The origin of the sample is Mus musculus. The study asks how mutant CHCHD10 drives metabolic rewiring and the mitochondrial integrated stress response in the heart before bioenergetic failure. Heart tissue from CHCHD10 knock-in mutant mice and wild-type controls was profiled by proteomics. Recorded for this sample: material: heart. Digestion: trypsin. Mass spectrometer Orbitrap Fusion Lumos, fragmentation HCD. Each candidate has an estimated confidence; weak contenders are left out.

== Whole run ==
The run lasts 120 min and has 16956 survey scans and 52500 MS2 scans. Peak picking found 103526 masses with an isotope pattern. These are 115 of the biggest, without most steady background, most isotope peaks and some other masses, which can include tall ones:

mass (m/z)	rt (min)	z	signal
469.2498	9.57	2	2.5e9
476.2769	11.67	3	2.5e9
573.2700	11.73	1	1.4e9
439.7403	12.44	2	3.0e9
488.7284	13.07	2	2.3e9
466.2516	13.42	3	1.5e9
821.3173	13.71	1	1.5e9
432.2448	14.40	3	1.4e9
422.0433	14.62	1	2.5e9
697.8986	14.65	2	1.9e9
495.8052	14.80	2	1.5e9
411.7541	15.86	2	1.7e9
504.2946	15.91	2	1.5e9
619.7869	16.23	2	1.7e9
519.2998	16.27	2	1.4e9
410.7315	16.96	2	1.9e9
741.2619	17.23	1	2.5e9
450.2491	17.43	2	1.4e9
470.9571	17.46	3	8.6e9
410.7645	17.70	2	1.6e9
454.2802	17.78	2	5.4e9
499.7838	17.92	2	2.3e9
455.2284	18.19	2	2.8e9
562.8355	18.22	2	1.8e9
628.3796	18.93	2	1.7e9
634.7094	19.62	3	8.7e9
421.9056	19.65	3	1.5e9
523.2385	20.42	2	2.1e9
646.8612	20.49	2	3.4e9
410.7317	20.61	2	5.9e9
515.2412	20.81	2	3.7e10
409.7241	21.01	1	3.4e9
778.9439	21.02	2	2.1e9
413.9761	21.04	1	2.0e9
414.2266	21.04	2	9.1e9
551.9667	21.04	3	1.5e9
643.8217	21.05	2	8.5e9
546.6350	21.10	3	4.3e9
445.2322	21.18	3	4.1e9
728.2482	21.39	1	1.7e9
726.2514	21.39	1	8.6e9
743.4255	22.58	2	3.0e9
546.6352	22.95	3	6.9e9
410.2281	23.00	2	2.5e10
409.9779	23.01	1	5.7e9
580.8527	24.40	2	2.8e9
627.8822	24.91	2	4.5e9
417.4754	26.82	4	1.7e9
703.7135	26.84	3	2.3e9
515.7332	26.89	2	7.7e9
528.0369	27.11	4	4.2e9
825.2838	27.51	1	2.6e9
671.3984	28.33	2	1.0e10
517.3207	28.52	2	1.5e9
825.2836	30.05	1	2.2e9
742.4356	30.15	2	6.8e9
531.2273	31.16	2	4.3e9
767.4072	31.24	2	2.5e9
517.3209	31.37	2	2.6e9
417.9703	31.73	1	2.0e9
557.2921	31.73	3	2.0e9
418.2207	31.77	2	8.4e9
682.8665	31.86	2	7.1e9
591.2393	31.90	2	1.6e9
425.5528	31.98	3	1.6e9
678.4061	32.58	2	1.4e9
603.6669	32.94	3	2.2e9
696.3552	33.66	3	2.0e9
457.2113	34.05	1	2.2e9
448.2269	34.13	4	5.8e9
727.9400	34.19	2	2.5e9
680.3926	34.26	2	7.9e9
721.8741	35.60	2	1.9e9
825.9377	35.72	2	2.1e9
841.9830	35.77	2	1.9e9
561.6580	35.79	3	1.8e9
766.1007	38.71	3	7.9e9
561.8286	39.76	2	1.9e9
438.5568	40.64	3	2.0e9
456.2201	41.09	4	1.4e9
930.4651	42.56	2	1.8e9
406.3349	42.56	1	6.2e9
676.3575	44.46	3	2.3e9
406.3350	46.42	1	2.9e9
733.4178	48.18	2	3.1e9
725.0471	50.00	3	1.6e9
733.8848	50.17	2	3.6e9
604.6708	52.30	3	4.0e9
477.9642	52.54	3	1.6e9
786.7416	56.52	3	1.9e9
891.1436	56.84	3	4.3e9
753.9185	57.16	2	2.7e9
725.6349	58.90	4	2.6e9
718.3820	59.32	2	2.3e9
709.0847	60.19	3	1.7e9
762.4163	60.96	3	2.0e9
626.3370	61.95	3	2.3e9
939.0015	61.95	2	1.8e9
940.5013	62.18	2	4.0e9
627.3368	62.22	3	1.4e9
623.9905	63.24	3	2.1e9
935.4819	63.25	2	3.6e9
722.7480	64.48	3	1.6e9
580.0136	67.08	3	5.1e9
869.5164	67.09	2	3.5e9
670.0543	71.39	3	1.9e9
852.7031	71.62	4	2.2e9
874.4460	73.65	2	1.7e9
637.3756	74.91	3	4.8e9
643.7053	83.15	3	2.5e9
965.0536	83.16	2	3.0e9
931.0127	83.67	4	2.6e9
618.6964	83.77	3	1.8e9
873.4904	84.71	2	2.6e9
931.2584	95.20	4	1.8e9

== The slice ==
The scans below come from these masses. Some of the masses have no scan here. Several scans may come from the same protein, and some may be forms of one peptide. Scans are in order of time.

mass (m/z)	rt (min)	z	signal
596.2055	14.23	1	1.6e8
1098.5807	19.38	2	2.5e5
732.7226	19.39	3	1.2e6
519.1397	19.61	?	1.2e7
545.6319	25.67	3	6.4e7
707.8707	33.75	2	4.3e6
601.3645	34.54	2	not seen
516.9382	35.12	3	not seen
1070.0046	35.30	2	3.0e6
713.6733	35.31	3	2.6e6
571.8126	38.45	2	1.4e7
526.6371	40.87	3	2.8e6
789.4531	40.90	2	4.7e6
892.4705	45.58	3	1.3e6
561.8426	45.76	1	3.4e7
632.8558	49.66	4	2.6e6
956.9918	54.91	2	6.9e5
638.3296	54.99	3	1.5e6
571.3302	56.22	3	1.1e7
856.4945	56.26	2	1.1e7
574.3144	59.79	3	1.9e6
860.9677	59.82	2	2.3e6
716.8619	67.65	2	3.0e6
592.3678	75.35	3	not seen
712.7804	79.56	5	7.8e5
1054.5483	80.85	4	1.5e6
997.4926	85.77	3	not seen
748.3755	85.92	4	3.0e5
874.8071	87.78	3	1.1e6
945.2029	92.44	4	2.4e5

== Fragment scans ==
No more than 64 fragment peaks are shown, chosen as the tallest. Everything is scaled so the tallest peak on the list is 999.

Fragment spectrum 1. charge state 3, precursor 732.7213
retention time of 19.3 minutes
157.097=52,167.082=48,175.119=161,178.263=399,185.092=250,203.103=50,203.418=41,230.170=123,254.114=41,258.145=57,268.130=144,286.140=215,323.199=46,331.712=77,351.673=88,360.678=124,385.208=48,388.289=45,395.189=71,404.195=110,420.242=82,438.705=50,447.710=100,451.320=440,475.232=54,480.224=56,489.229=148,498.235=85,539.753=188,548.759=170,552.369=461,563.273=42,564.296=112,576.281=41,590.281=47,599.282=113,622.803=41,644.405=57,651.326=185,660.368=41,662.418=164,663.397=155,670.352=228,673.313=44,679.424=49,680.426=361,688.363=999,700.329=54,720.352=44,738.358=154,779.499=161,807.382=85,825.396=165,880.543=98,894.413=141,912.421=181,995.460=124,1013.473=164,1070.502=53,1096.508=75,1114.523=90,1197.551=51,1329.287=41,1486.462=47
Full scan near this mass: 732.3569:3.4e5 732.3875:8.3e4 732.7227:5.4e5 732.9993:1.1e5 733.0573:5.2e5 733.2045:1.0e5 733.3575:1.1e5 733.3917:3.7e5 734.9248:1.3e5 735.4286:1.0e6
Explained peaks:
451.320 y1
552.369 y2
680.426 y3
779.499 y4
880.543 y5
420.242 b1
564.296 b3
651.326 b4
738.358 b5
825.396 b6
912.421 b7
1013.473 b8
1114.523 b9
662.418 y3-18
663.397 y3-17
331.712 y3-18^2
720.352 b5-18
807.382 b6-18
894.413 b7-18
995.460 b8-18
1096.508 b9-18
1197.551 b10-18
185.092 int(TT-18)
203.103 int(TT)
Suggested sequence: [TMTpro]-DGSSSSSTTTTTVQTK[TMTpro] (confident, 99%)
From: Smoothelin (Smtn, Q9D7A0)

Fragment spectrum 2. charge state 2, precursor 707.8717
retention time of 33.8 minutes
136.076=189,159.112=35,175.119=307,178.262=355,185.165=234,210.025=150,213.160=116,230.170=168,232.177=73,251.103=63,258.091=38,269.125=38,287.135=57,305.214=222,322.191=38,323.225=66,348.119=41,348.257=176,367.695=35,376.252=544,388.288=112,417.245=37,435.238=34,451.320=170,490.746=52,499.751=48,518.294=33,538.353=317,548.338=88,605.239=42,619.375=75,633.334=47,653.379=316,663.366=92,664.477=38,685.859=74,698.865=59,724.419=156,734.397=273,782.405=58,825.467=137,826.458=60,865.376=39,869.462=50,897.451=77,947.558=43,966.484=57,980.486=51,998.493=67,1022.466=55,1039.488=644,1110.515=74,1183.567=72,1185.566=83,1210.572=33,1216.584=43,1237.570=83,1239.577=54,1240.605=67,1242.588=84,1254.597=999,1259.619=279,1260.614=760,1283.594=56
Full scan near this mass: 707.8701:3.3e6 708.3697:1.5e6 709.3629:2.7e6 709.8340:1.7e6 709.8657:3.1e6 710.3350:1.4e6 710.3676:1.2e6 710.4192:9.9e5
Explained peaks:
175.119 y1
417.245 y3
518.294 y4
782.405 y6
1039.488 y8
376.252 b1
633.334 b3
897.451 b5
998.493 b6
287.135 y2-17
1022.466 y8-17
980.486 b6-18
348.257 a1
698.865 prec-18^2
136.076 immonium Y
305.214 tag ion
Suggested sequence: [TMTpro]-APC[Carbamidomethyl]TYTLER (confident, 99%)
From: Striated muscle-specific serine/threonine-protein kinase (Speg, Q62407)

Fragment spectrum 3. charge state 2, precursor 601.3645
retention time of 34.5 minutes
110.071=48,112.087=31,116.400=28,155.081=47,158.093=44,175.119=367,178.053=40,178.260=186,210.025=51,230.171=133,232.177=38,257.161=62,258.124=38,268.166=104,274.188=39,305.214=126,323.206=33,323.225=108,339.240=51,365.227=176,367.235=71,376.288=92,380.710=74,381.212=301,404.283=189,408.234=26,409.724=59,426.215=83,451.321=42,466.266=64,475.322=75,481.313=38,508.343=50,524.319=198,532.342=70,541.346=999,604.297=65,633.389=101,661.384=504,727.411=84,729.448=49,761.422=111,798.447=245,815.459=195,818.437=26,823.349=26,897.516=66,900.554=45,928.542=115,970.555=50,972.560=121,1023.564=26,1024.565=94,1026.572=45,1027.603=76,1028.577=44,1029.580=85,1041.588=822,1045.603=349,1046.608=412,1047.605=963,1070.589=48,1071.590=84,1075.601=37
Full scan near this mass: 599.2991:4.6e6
Explained peaks:
175.119 y1
274.188 y2
541.346 y5
727.411 y7
798.447 y8
404.283 b1
475.322 b2
532.342 b3
661.384 b4
815.459 b6
928.542 b7
1027.603 b8
158.093 y1-17
257.161 y2-17
524.319 y5-17
376.288 a1
633.389 a4
900.554 a7
268.166 int(PGL)
367.235 int(PGLV)
112.087 immonium R-17
305.214 tag ion
Suggested sequence: [TMTpro]-VAGEPGLVR (confident, 99%)
From: Striated muscle-specific serine/threonine-protein kinase (Speg, Q62407)

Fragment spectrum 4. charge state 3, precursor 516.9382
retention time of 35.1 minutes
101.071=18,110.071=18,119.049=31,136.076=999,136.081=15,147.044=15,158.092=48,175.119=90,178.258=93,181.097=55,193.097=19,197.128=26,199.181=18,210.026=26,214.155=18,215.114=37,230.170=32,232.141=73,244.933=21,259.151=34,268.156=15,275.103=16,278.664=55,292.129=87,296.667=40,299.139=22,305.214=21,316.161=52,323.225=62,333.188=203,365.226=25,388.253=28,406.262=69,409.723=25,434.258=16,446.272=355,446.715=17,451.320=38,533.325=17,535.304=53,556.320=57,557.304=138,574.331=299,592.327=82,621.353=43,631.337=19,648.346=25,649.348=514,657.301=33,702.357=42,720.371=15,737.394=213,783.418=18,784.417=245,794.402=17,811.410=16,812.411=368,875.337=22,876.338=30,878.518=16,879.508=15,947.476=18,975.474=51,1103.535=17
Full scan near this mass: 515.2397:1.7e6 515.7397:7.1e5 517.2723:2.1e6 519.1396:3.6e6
Explained peaks:
175.119 y1
232.141 y2
333.188 y3
446.272 y4
574.331 y5
737.394 y6
406.262 b1
535.304 b2
592.327 b3
649.348 b4
812.411 b5
975.474 b6
1103.535 b7
158.092 y1-17
215.114 y2-17
316.161 y3-17
556.320 y5-18
557.304 y5-17
278.664 y5-18^2
720.371 y6-17
631.337 b4-18
794.402 b5-18
621.353 a4
784.417 a5
947.476 a6
292.129 int(YQ)
101.071 immonium Q
136.076 immonium Y
305.214 tag ion
Suggested sequence: [TMTpro]-TEGGYYQITGR (confident, 99%)
From: Acetyl-coenzyme A synthetase 2-like, mitochondrial (Acss1, Q99NB1)

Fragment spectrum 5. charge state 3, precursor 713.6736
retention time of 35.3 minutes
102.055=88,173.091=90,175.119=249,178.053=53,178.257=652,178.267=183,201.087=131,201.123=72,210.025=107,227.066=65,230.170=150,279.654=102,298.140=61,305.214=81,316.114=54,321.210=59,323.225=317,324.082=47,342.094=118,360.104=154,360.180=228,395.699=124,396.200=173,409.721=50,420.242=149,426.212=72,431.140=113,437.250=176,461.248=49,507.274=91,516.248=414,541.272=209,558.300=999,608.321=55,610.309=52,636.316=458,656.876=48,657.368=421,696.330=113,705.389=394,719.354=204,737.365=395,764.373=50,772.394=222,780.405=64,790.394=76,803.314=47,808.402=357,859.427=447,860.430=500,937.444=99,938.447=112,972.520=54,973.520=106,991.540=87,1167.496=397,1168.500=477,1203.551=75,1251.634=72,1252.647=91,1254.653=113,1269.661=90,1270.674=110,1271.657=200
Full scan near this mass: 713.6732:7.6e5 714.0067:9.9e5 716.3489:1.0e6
Explained peaks:
175.119 y1
461.248 y4
558.300 y5
279.654 y5^2
657.368 y6
772.394 y7
859.427 y8
972.520 y9
420.242 b1
507.274 b2
636.316 b3
737.365 b4
808.402 b5
937.444 b6
1167.496 b8
541.272 y5-17
719.354 b4-18
790.394 b5-18
608.321 a3
780.405 a5
173.091 int(TA)
201.087 int(AE)
201.123 int(IS)
316.114 int(AED)
342.094 int(EDD-18)
360.104 int(EDD)
431.140 int(AEDD)
102.055 immonium E
305.214 tag ion
938.447 b6 isotope
1168.500 b8 isotope
Suggested sequence: [TMTpro]-DSETAEDDISDVPGTQR (confident, 99%)
From: Striated muscle-specific serine/threonine-protein kinase (Speg, Q62407)

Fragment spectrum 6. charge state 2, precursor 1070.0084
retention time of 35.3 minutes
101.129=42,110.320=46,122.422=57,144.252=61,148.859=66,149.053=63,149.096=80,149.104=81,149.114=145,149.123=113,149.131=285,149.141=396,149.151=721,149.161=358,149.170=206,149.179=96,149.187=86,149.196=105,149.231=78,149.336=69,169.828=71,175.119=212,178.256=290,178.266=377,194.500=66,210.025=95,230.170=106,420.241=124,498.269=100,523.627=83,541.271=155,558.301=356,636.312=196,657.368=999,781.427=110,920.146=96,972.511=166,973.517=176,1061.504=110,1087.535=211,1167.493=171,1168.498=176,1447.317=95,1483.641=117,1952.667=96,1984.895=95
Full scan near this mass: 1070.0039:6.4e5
Same neutral mass as scan 5, at another charge and at about the same time. The peaks in common include that scan's b1, b3, b8, y1, y5, y6 and y9.
Explained peaks:
175.119 y1
558.301 y5
657.368 y6
972.511 y9
1087.535 y10
420.241 b1
636.312 b3
1167.493 b8
541.271 y5-17
973.517 y9 isotope
1168.498 b8 isotope
Suggested sequence: [TMTpro]-DSETAEDDISDVPGTQR (fairly confident, 90%)
From: Striated muscle-specific serine/threonine-protein kinase (Speg, Q62407)

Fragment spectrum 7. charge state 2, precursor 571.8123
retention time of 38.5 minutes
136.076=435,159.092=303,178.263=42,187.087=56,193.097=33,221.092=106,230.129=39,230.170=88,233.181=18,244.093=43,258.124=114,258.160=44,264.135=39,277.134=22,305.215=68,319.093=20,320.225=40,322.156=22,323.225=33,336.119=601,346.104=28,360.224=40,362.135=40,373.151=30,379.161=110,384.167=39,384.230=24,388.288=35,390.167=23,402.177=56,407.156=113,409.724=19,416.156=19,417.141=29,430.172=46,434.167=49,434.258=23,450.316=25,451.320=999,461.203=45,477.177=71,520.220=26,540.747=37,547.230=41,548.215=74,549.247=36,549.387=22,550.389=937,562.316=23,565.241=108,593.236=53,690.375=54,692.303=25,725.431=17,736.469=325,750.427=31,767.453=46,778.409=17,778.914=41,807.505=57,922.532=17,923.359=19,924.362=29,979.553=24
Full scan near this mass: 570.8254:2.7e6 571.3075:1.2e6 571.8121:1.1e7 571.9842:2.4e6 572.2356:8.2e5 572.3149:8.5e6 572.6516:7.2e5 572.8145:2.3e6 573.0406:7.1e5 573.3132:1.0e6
Explained peaks:
451.320 y1
550.389 y2
736.469 y3
807.505 y4
922.532 y5
979.553 y6
221.092 b2
336.119 b3
407.156 b4
593.236 b5
692.303 b6
193.097 a2
379.161 a4
565.241 a5
230.129 int(AW-28)
244.093 int(GDA)
258.124 int(AW)
373.151 int(DAW)
430.172 int(GDAW)
136.076 immonium Y
159.092 immonium W
305.215 tag ion
Suggested sequence: YGDAWVK[TMTpro] (confident, 99%)
From: Acetyl-coenzyme A synthetase 2-like, mitochondrial (Acss1, Q99NB1)

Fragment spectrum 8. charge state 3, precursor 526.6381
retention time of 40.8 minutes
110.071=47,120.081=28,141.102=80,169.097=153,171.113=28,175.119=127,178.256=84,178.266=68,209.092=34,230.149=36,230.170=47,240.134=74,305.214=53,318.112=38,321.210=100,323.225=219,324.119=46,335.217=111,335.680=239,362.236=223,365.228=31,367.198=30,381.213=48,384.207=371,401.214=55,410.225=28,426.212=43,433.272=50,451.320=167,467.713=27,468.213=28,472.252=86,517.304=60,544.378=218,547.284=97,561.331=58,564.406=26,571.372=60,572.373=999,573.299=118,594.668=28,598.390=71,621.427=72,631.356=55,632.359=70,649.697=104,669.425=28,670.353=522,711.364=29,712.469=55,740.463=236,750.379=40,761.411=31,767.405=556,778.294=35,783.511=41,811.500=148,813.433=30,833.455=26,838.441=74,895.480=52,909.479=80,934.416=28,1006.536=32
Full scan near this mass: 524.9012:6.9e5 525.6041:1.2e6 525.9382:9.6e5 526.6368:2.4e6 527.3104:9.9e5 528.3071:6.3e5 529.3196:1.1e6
Explained peaks:
175.119 y1
401.214 y3
472.252 y4
573.299 y5
670.353 y6
335.680 y6^2
767.405 y7
384.207 y7^2
838.441 y8
909.479 y9
1006.536 y10
362.236 b1
572.373 b3
669.425 b4
740.463 b5
811.500 b6
750.379 y7-17
544.378 a3
712.469 a5
783.511 a6
141.102 int(PA-28)
169.097 int(PA)
240.134 int(PAA)
367.198 int(APPT)
305.214 tag ion
Suggested sequence: [TMTpro]-GPLPAAPPTAPER (confident, 99%)
From: Reticulon-4 (Rtn4, Q99P72)

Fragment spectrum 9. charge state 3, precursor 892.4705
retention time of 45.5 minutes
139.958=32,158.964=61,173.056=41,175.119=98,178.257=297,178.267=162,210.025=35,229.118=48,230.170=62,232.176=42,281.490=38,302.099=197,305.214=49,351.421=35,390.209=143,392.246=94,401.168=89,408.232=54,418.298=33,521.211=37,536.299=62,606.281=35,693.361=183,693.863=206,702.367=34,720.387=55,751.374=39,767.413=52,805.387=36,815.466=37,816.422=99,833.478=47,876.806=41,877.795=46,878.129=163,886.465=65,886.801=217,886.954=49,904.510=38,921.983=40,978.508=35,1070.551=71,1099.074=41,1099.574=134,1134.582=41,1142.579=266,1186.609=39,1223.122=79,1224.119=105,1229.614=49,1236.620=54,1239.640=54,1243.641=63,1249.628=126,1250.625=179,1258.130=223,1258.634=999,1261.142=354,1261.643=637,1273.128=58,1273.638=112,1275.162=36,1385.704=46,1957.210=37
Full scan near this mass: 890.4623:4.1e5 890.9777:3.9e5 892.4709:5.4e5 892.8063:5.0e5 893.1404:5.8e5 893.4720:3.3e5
Explained peaks:
175.119 y1
390.209 y4
606.281 y6
816.422 y8
1142.579 y11
1385.704 y13
693.361 y13^2
886.465 y17^2
921.983 y18^2
978.508 y19^2
1070.551 y21^2
1099.074 y22^2
392.246 b1
536.299 b3
720.387 b5
833.478 b6
904.510 b7
767.413 b13^2
702.367 b5-18
815.466 b6-18
1134.582 b20-18^2
886.801 prec-17^3
305.214 tag ion
693.863 y13^2 isotope
Suggested sequence: [TMTpro]-SSGPSLAGTVESRPQTPLSEASGR (confident, 99%)
From: Striated muscle-specific serine/threonine-protein kinase (Speg, Q62407)

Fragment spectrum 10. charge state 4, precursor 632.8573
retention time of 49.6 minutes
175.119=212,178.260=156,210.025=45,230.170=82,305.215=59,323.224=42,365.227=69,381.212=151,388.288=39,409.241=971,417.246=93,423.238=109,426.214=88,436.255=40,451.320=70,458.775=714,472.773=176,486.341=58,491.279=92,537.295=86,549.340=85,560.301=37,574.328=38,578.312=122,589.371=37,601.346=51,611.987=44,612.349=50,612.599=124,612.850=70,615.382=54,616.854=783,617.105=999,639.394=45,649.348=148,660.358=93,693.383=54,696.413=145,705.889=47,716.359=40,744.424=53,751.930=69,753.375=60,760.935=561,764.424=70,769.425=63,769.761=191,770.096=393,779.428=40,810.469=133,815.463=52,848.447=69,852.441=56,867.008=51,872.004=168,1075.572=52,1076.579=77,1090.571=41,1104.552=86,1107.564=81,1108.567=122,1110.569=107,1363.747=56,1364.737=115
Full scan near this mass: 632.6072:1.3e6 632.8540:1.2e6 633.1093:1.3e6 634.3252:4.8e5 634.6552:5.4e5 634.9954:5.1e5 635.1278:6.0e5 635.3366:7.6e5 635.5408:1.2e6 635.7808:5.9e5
Explained peaks:
175.119 y1
486.341 y4
615.382 y5
744.424 y6
639.394 y8^2
696.413 y9^2
760.935 y10^2
810.469 y11^2
867.008 y12^2
491.279 b2
578.312 b3
649.348 b4
751.930 y10-18^2
1075.572 y16-17^2
560.301 b3-18
616.854 prec-64^4
305.215 tag ion
617.105 prec-64^4 isotope
Suggested sequence: [TMTpro]-GESAM[Oxidation]LVENTK[TMTpro]EEVIVR (fairly confident, 90%)
From: Reticulon-4 (Rtn4, Q99P72)
Probable co-eluting peptide: [TMTpro]-MIPSDLER/2 at m/z 632.85, with y3 417.246, b2 549.340, y6 716.359, b5 848.447, b7 1090.571

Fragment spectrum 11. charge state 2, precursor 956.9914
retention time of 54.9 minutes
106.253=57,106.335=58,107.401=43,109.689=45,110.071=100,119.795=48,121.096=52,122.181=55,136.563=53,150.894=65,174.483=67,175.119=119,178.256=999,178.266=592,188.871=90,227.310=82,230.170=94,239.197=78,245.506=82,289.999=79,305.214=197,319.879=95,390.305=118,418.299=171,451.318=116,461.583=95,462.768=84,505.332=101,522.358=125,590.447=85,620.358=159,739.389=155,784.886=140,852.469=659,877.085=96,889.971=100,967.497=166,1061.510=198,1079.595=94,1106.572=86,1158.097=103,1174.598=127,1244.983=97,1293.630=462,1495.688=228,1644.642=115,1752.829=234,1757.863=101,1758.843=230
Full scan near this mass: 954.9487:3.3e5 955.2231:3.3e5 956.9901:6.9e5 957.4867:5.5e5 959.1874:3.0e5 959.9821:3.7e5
Explained peaks:
175.119 y1
739.389 y6
852.469 y7
967.497 y8
1293.630 y10
1495.688 y12
418.299 b1
505.332 b2
620.358 b3
1061.510 b6
1174.598 b7
784.886 b10^2
390.305 a1
110.071 immonium H
305.214 tag ion
Suggested sequence: [TMTpro]-LSDYYDIHQEIGR (confident, 99%)
From: Striated muscle-specific serine/threonine-protein kinase (Speg, Q62407)

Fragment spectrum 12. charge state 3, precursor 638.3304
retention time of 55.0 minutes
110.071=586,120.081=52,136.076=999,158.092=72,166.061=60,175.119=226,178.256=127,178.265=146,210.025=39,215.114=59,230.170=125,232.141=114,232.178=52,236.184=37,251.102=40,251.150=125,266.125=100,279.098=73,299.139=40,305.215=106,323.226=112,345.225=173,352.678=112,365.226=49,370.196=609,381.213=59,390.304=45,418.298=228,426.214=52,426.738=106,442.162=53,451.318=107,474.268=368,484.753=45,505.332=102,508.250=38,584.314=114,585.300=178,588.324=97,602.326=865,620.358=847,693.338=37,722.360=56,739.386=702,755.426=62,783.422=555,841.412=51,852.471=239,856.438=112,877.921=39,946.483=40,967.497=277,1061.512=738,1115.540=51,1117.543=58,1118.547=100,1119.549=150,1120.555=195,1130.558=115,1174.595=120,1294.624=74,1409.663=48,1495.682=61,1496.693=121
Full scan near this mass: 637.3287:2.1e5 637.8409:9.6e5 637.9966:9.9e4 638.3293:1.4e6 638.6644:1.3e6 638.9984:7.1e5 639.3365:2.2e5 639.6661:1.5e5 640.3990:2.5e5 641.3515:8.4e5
The same neutral mass as scan 11, at another charge and at about the same time. The peaks in common include that scan's b3, b6, b7, y1, y6, y7, y8 and y12.
Explained peaks:
175.119 y1
232.141 y2
345.225 y3
474.268 y4
602.326 y5
739.386 y6
370.196 y6^2
852.471 y7
426.738 y7^2
967.497 y8
1130.558 y9
1495.682 y12
418.298 b1
505.332 b2
620.358 b3
783.422 b4
946.483 b5
1061.512 b6
1174.595 b7
158.092 y1-17
215.114 y2-17
584.314 y5-18
585.300 y5-17
722.360 y6-17
390.304 a1
755.426 a4
251.102 int(DY-28)
251.150 int(IH)
266.125 int(HQ)
279.098 int(DY)
442.162 int(DYY)
508.250 int(IHQE)
110.071 immonium H
136.076 immonium Y
305.215 tag ion
Suggested sequence: [TMTpro]-LSDYYDIHQEIGR (confident, 99%)
From: Striated muscle-specific serine/threonine-protein kinase (Speg, Q62407)

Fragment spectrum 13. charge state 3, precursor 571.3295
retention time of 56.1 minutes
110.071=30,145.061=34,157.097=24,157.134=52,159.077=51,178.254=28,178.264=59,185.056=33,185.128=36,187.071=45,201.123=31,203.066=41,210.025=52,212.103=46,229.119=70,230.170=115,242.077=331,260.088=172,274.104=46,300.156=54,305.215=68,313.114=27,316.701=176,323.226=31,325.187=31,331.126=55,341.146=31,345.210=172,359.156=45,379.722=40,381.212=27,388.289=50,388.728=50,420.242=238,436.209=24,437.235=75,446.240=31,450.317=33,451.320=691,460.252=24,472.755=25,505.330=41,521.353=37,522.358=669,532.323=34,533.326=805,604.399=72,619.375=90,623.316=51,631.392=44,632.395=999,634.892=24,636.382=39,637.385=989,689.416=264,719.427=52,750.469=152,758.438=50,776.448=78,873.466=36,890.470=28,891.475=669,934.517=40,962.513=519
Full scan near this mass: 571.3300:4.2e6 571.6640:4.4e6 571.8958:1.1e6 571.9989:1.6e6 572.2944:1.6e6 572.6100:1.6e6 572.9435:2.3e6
Explained peaks:
451.320 y1
522.358 y2
637.385 y3
750.469 y4
420.242 b1
533.326 b2
632.395 b3
689.416 b4
776.448 b5
891.475 b6
962.513 b7
619.375 y3-18
460.252 y6-17^2
758.438 b5-18
873.466 b6-18
505.330 a2
604.399 a3
934.517 a7
145.061 int(GS)
157.097 int(VG)
157.134 int(AL-28)
159.077 int(DA-28)
185.056 int(SD-18)
185.128 int(AL)
187.071 int(DA)
201.123 int(LD-28)
203.066 int(SD)
229.119 int(LD)
242.077 int(GSD-18)
260.088 int(GSD)
274.104 int(SDA)
300.156 int(DAL)
331.126 int(GSDA)
359.156 int(VGSD)
305.215 tag ion
Suggested sequence: [TMTpro]-DLVGSDALDAK[TMTpro] (confident, 99%)
From: Angiotensin-converting enzyme (Ace, P09470)

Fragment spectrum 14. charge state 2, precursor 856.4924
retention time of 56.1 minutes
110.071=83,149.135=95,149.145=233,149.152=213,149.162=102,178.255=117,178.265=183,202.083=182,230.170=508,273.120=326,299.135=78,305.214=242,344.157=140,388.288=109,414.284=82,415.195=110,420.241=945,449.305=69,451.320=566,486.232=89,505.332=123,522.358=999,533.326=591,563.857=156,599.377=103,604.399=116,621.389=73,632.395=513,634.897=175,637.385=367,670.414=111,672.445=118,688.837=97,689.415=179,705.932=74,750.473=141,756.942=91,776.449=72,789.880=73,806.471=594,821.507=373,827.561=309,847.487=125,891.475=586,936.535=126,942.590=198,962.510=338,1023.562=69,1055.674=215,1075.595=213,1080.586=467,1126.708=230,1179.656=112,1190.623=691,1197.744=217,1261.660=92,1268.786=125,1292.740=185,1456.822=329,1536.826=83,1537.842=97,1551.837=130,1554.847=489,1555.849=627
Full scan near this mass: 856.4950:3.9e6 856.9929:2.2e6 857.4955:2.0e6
Same neutral mass as scan 13, at another charge and at about the same time. Shared peaks include that scan's b4, b5, b6, b7, y1, y2, y3 and y4.
Explained peaks:
451.320 y1
522.358 y2
637.385 y3
750.473 y4
821.507 y5
936.535 y6
1023.562 y7
1080.586 y8
1179.656 y9
1292.740 y10
420.241 b1
533.326 b2
632.395 b3
689.415 b4
776.449 b5
891.475 b6
962.510 b7
1075.595 b8
1190.623 b9
1261.660 b10
505.332 a2
604.399 a3
847.487 prec-18^2
305.214 tag ion
Suggested sequence: [TMTpro]-DLVGSDALDAK[TMTpro] (confident, 99%)
From: Angiotensin-converting enzyme (Ace, P09470)

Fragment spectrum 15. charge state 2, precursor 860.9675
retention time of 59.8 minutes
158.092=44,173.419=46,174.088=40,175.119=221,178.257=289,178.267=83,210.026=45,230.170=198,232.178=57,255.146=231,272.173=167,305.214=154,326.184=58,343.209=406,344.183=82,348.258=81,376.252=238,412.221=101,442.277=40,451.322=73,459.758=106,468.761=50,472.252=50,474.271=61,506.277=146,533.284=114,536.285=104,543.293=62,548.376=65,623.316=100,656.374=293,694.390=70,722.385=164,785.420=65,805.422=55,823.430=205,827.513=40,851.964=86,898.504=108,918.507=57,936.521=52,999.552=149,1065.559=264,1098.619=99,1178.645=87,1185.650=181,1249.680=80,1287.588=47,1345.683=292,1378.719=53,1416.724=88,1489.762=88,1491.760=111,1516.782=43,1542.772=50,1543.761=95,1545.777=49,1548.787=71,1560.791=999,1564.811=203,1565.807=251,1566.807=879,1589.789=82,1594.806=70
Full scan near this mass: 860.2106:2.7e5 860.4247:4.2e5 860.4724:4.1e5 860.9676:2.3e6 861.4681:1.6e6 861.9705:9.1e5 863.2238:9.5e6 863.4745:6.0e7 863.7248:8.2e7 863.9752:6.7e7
Explained peaks:
175.119 y1
272.173 y2
343.209 y3
472.252 y4
543.293 y5
656.374 y6
785.420 y7
898.504 y8
999.552 y9
1098.619 y10
1185.650 y11
1345.683 y12
376.252 b1
536.285 b2
623.316 b3
722.385 b4
823.430 b5
936.521 b6
1065.559 b7
1178.645 b8
1249.680 b9
1378.719 b10
158.092 y1-17
255.146 y2-17
326.184 y3-17
805.422 b5-18
918.507 b6-18
348.258 a1
694.390 a4
851.964 prec-18^2
344.183 int(TLE)
305.214 tag ion
Suggested sequence: [TMTpro]-AC[Carbamidomethyl]SVTLELAEAPR (confident, 99%)
From: Striated muscle-specific serine/threonine-protein kinase (Speg, Q62407)

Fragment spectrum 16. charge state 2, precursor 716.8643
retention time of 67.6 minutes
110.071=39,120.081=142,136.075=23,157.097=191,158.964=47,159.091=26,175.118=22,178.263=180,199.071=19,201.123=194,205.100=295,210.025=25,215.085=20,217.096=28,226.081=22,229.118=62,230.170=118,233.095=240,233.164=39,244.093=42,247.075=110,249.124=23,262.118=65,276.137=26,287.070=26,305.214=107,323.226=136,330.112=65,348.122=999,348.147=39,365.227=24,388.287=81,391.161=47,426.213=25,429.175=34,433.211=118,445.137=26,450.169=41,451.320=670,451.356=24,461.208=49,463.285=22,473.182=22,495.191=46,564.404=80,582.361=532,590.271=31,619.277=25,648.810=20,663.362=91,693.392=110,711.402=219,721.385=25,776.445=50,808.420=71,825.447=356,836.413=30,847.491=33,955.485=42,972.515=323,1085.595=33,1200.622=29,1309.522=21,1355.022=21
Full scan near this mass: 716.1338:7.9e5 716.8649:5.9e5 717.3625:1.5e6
Explained peaks:
451.320 y1
582.361 y2
711.402 y3
825.447 y4
972.515 y5
1085.595 y6
1200.622 y7
233.095 b2
348.122 b3
461.208 b4
693.392 y3-18
808.420 y4-17
955.485 y5-17
215.085 b2-18
330.112 b3-18
205.100 a2
433.211 a4
201.123 int(DI-28)
226.081 int(NE-18)
229.118 int(DI)
244.093 int(NE)
247.075 int(MD)
262.118 int(FN)
391.161 int(FNE)
120.081 immonium F
305.214 tag ion
Suggested sequence: TMDIFNEMK[TMTpro] (confident, 99%)
From: Reticulon-4 (Rtn4, Q99P72)

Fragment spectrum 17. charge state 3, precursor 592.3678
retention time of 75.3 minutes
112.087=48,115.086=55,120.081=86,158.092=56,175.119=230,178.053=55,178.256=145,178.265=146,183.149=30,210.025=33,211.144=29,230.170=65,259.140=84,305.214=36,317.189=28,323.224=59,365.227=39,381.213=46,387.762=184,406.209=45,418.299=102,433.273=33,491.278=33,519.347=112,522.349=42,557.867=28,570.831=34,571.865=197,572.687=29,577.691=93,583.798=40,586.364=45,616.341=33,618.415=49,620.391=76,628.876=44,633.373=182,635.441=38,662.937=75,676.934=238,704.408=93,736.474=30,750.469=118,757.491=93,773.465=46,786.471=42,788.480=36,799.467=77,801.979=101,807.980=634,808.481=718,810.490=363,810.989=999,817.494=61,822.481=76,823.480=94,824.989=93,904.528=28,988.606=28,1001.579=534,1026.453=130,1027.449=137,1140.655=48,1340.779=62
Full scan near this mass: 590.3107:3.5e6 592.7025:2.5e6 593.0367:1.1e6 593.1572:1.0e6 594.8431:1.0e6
Explained peaks:
175.119 y1
633.373 y5
317.189 y5^2
704.408 y6
817.494 y7
904.528 y8
1001.579 y9
628.876 y11^2
418.299 b1
519.347 b2
618.415 b3
387.762 b4^2
571.865 b8^2
620.391 b9^2
676.934 b10^2
750.469 b11^2
158.092 y1-17
259.140 y2-17
406.209 y3-17
616.341 y5-17
1140.655 y10-17
570.831 y10-17^2
1340.779 y12-17
757.491 b4-17
586.364 prec-18^3
112.087 immonium R-17
120.081 immonium F
305.214 tag ion
Suggested sequence: [TMTpro]-LTVRPSLAPLFTR (confident, 99%)
From: Striated muscle-specific serine/threonine-protein kinase (Speg, Q62407)

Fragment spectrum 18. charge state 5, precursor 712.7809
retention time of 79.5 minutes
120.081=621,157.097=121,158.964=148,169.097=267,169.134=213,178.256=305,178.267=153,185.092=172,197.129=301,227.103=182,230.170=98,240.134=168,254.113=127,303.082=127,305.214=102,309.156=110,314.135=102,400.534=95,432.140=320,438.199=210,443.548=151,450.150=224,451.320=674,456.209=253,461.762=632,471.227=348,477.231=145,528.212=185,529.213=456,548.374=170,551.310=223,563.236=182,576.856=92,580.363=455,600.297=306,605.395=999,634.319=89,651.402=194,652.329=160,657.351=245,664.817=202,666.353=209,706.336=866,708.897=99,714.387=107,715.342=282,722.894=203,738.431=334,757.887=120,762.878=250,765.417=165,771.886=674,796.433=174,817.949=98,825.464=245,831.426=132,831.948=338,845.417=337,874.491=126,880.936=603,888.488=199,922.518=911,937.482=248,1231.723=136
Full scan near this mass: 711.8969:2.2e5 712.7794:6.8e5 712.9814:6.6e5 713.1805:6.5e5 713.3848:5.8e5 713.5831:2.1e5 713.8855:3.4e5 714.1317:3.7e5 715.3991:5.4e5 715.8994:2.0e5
Explained peaks:
451.320 y1
580.363 y2
651.402 y3
738.431 y4
825.464 y5
922.518 y6
461.762 y6^2
1231.723 y9
600.297 b8^2
400.534 b8^3
664.817 b9^2
443.548 b9^3
715.342 b10^2
477.231 b10^3
771.886 b11^2
845.417 b12^2
880.936 b13^2
937.482 b14^2
551.310 b8-98^2
666.353 b10-98^2
706.336 b10-18^2
722.894 b11-98^2
762.878 b11-18^2
796.433 b12-98^2
831.948 b13-98^2
888.488 b14-98^2
157.097 int(PS-28)
169.097 int(PA)
169.134 int(PV-28)
185.092 int(PS)
197.129 int(PV)
227.103 int(EP)
240.134 int(PAA)
314.135 int(SEP)
456.209 int(PAASE)
120.081 immonium F
305.214 tag ion
Suggested sequence: [TMTpro]-RRGSGS[Phospho]VDETLFALPAASEPVIPSSAEK[TMTpro] (leaning, 70%) / [TMTpro]-RRGS[Phospho]GSVDETLFALPAASEPVIPSSAEK[TMTpro] (doubtful, 25%)
From: Reticulon-4 (Rtn4, Q99P72)

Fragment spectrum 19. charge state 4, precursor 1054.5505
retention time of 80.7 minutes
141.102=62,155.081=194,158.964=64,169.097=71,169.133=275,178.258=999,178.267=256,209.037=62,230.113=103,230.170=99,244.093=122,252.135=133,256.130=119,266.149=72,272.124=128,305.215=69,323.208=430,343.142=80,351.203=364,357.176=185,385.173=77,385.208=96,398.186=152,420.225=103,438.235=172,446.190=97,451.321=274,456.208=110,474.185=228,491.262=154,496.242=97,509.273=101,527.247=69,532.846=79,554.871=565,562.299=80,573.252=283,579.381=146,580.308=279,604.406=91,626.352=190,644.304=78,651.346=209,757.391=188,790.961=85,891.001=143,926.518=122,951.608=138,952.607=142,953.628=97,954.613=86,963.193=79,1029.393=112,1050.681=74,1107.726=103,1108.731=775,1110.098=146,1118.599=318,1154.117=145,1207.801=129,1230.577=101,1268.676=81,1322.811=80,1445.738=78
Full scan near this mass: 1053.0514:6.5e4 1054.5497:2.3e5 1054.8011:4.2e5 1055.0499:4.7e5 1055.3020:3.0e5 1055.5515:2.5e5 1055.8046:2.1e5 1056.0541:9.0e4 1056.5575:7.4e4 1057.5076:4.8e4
Explained peaks:
451.321 y1
579.381 y2
1108.731 y4
554.871 y4^2
1207.801 y5
604.406 y5^2
790.961 y8^2
891.001 y10^2
926.518 y11^2
1118.599 y15^2
1154.117 y16^2
1268.676 y19^2
357.176 b3
626.352 b6
757.391 b7
1230.577 b12
1110.098 y15-17^2
438.235 b4-18
496.242 b5-17
230.113 int(SAA)
252.135 int(PGP)
256.130 int(PAS)
272.124 int(DVG)
343.142 int(PMGG)
351.203 int(VPGP)
385.173 int(PASE)
385.208 int(DVGL)
456.208 int(PASEA)
474.185 int(PMGGM)
509.273 int(PGPVSA)
527.247 int(PASEAA)
573.252 int(PMGGMV)
305.215 tag ion
Suggested sequence: IQDVGLMPMGGMVPGPVSAAAPASEAAEEEDVPK[TMTpro]QK[TMTpro] (fairly confident, 90%)
From: Large ribosomal subunit protein bL12m (Mrpl12, Q9DB15)

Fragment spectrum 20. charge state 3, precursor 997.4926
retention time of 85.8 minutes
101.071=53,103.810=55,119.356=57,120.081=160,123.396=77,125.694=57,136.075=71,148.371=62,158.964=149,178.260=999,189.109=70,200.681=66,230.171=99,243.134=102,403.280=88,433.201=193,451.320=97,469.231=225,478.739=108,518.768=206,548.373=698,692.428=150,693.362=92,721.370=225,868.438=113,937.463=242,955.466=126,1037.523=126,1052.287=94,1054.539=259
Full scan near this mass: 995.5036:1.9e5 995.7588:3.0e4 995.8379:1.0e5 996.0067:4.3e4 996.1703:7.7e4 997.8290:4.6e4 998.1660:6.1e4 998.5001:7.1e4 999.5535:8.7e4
Explained peaks:
451.320 y1
548.373 y2
692.428 y4
721.370 b4
868.438 b5
955.466 b6
1054.539 b7
937.463 b6-18
243.134 int(LE)
120.081 immonium F
136.075 immonium Y
Suggested sequence: [TMTpro]-ESAEFSVLEYSEMGSSFNGSPK[TMTpro] (fairly confident, 90%)
From: Reticulon-4 (Rtn4, Q99P72)

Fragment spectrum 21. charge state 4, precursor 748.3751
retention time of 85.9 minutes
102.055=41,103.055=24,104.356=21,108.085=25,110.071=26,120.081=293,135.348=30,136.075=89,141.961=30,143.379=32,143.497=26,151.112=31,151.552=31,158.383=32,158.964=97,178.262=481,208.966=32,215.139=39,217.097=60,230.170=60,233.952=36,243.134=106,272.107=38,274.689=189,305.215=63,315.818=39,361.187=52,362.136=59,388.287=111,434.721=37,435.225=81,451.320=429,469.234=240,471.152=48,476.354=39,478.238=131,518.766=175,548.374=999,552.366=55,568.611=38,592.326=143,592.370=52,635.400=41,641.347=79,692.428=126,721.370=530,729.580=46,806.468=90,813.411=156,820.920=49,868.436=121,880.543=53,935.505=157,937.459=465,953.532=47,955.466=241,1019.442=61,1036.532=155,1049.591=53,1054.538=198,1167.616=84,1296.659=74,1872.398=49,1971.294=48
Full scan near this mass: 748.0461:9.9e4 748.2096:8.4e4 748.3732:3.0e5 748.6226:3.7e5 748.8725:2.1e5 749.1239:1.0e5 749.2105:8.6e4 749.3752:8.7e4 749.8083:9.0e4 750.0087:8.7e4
The same neutral mass as scan 20, at another charge and at about the same time. Shared peaks include that scan's b4, b5, b6, b7, y1, y2 and y4.
Explained peaks:
451.320 y1
548.374 y2
274.689 y2^2
635.400 y3
692.428 y4
806.468 y5
953.532 y6
592.326 b3
721.370 b4
868.436 b5
955.466 b6
1054.538 b7
1167.616 b8
1296.659 b9
937.459 b6-18
1036.532 b7-18
215.139 int(LE-28)
243.134 int(LE)
102.055 immonium E
120.081 immonium F
136.075 immonium Y
305.215 tag ion
Suggested sequence: [TMTpro]-ESAEFSVLEYSEMGSSFNGSPK[TMTpro] (confident, 99%)
From: Reticulon-4 (Rtn4, Q99P72)

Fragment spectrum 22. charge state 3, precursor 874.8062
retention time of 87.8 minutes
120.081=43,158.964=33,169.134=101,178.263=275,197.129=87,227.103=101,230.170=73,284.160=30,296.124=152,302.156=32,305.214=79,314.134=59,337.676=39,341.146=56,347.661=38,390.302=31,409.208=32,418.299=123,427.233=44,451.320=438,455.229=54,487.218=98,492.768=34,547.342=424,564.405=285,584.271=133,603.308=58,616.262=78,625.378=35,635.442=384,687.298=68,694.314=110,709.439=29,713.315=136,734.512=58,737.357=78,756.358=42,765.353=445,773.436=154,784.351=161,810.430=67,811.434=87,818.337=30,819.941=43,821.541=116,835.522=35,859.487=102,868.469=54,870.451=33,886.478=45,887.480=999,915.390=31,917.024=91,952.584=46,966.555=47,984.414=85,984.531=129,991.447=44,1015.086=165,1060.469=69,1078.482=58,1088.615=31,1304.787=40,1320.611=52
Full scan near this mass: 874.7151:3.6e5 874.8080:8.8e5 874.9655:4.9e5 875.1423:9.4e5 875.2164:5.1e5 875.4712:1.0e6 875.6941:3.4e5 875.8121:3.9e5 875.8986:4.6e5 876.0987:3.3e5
Explained peaks:
451.320 y1
564.405 y2
635.442 y3
734.512 y4
821.541 y5
952.584 y6
819.941 y12^2
868.469 y13^2
418.299 b1
547.342 b2
773.436 b4
887.480 b5
984.531 b6
811.434 y12-17^2
870.451 b5-17
390.302 a1
859.487 a5
227.103 int(EP)
341.146 int(PEN)
455.229 int(PPPY)
487.218 int(PPYE)
584.271 int(PPPYE)
616.262 int(PPYEE)
687.298 int(PPYEEA)
713.315 int(PPPYEE)
305.214 tag ion
Suggested sequence: [TMTpro]-LEPENPPPYEEAMSVALK[TMTpro] (confident, 99%)
From: Reticulon-4 (Rtn4, Q99P72)

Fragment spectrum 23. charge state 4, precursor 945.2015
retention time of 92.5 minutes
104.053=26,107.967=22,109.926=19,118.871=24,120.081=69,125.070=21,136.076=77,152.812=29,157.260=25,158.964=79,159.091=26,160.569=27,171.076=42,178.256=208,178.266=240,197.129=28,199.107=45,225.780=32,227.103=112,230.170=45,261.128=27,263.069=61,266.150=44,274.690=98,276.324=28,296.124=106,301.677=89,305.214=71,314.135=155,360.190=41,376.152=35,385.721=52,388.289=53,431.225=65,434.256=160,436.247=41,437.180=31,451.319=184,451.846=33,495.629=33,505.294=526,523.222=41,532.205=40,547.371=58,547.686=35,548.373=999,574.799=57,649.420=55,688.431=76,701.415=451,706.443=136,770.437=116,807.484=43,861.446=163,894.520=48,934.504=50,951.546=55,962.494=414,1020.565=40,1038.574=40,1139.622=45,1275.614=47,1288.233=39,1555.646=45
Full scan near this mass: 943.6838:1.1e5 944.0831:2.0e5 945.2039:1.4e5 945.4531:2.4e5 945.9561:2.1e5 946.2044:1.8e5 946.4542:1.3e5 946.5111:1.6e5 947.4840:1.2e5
Explained peaks:
451.319 y1
548.373 y2
274.690 y2^2
649.420 y3
706.443 y4
807.484 y5
894.520 y6
951.546 y7
1038.574 y8
1139.622 y9
434.256 b1
505.294 b2
701.415 b4
861.446 b5
962.494 b6
1275.614 b9
688.431 y4-18
1020.565 y8-18
934.504 a6
197.129 int(PV)
199.107 int(TP)
227.103 int(PE)
261.128 int(M[Oxidation]L)
296.124 int(PES-18)
314.135 int(PES)
532.205 int(PESMS)
104.053 immonium M
120.081 immonium F
136.076 immonium Y
305.214 tag ion
Suggested sequence: [TMTpro]-EAPVC[Carbamidomethyl]TPESMSSEDMLFM[Oxidation]LYTSGSTGTPK[TMTpro] (doubtful, 35%) / [TMTpro]-EAPVC[Carbamidomethyl]TPESM[Oxidation]SSEDMLFMLYTSGSTGTPK[TMTpro] (doubtful, 35%) / [TMTpro]-EAPVC[Carbamidomethyl]TPESMSSEDM[Oxidation]LFMLYTSGSTGTPK[TMTpro] (doubtful, 30%)
From: Acetyl-coenzyme A synthetase 2-like, mitochondrial (Acss1, Q99NB1)

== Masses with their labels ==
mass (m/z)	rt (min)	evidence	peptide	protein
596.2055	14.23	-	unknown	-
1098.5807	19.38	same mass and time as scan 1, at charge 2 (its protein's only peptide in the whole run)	[TMTpro]-DGSSSSSTTTTTVQTK[TMTpro]	Smtn (rests on one peptide)
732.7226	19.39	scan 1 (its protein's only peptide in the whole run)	[TMTpro]-DGSSSSSTTTTTVQTK[TMTpro]	Smtn (rests on one peptide)
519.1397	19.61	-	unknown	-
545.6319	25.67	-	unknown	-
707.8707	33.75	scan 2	[TMTpro]-APC[Carbamidomethyl]TYTLER	Speg
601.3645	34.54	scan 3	[TMTpro]-VAGEPGLVR	Speg
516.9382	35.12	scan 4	[TMTpro]-TEGGYYQITGR	Acss1
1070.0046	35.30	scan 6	[TMTpro]-DSETAEDDISDVPGTQR	Speg
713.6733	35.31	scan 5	[TMTpro]-DSETAEDDISDVPGTQR	Speg
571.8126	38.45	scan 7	YGDAWVK[TMTpro]	Acss1
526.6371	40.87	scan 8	[TMTpro]-GPLPAAPPTAPER	Rtn4
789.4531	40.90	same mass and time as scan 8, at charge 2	[TMTpro]-GPLPAAPPTAPER	Rtn4
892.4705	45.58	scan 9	[TMTpro]-SSGPSLAGTVESRPQTPLSEASGR	Speg
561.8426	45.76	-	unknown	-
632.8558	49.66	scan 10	[TMTpro]-GESAM[Oxidation]LVENTK[TMTpro]EEVIVR	Rtn4
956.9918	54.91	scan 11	[TMTpro]-LSDYYDIHQEIGR	Speg
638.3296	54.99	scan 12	[TMTpro]-LSDYYDIHQEIGR	Speg
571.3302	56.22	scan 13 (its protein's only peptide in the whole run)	[TMTpro]-DLVGSDALDAK[TMTpro]	Ace (rests on one peptide)
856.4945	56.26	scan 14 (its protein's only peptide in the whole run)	[TMTpro]-DLVGSDALDAK[TMTpro]	Ace (rests on one peptide)
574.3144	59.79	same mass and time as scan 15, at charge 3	[TMTpro]-AC[Carbamidomethyl]SVTLELAEAPR	Speg
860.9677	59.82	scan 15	[TMTpro]-AC[Carbamidomethyl]SVTLELAEAPR	Speg
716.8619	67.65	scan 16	TMDIFNEMK[TMTpro]	Rtn4
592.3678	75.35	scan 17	[TMTpro]-LTVRPSLAPLFTR	Speg
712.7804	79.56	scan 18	[TMTpro]-RRGSGS[Phospho]VDETLFALPAASEPVIPSSAEK[TMTpro] (site uncertain)	Rtn4
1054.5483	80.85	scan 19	IQDVGLMPMGGMVPGPVSAAAPASEAAEEEDVPK[TMTpro]QK[TMTpro]	Mrpl12
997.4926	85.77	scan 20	[TMTpro]-ESAEFSVLEYSEMGSSFNGSPK[TMTpro]	Rtn4
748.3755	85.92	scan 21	[TMTpro]-ESAEFSVLEYSEMGSSFNGSPK[TMTpro]	Rtn4
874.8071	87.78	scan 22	[TMTpro]-LEPENPPPYEEAMSVALK[TMTpro]	Rtn4
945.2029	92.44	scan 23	[TMTpro]-EAPVC[Carbamidomethyl]TPESMSSEDMLFM[Oxidation]LYTSGSTGTPK[TMTpro] (site uncertain)	Acss1

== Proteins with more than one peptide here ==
- Scans 2, 3, 5, 6, 9, 11, 12, 15 and 17: 7 peptides of Striated muscle-specific serine/threonine-protein kinase (Speg, Q62407). These scans cover residues 132-148, 364-387, 1061-1073, 1479-1491, 1602-1614, 2402-2410 and 2708-2716 of its 3262 residues.
- Scans 4, 7 and 23: 3 peptides of Acetyl-coenzyme A synthetase 2-like, mitochondrial (Acss1, Q99NB1). These scans cover residues 267-295, 390-396 and 531-541 of its 682 residues.
- Scans 8, 10, 16, 18, 20, 21 and 22: 6 peptides of Reticulon-4 (Rtn4, Q99P72). These scans cover residues 90-102, 162-189, 272-310, 348-356 and 630-647 of its 1162 residues.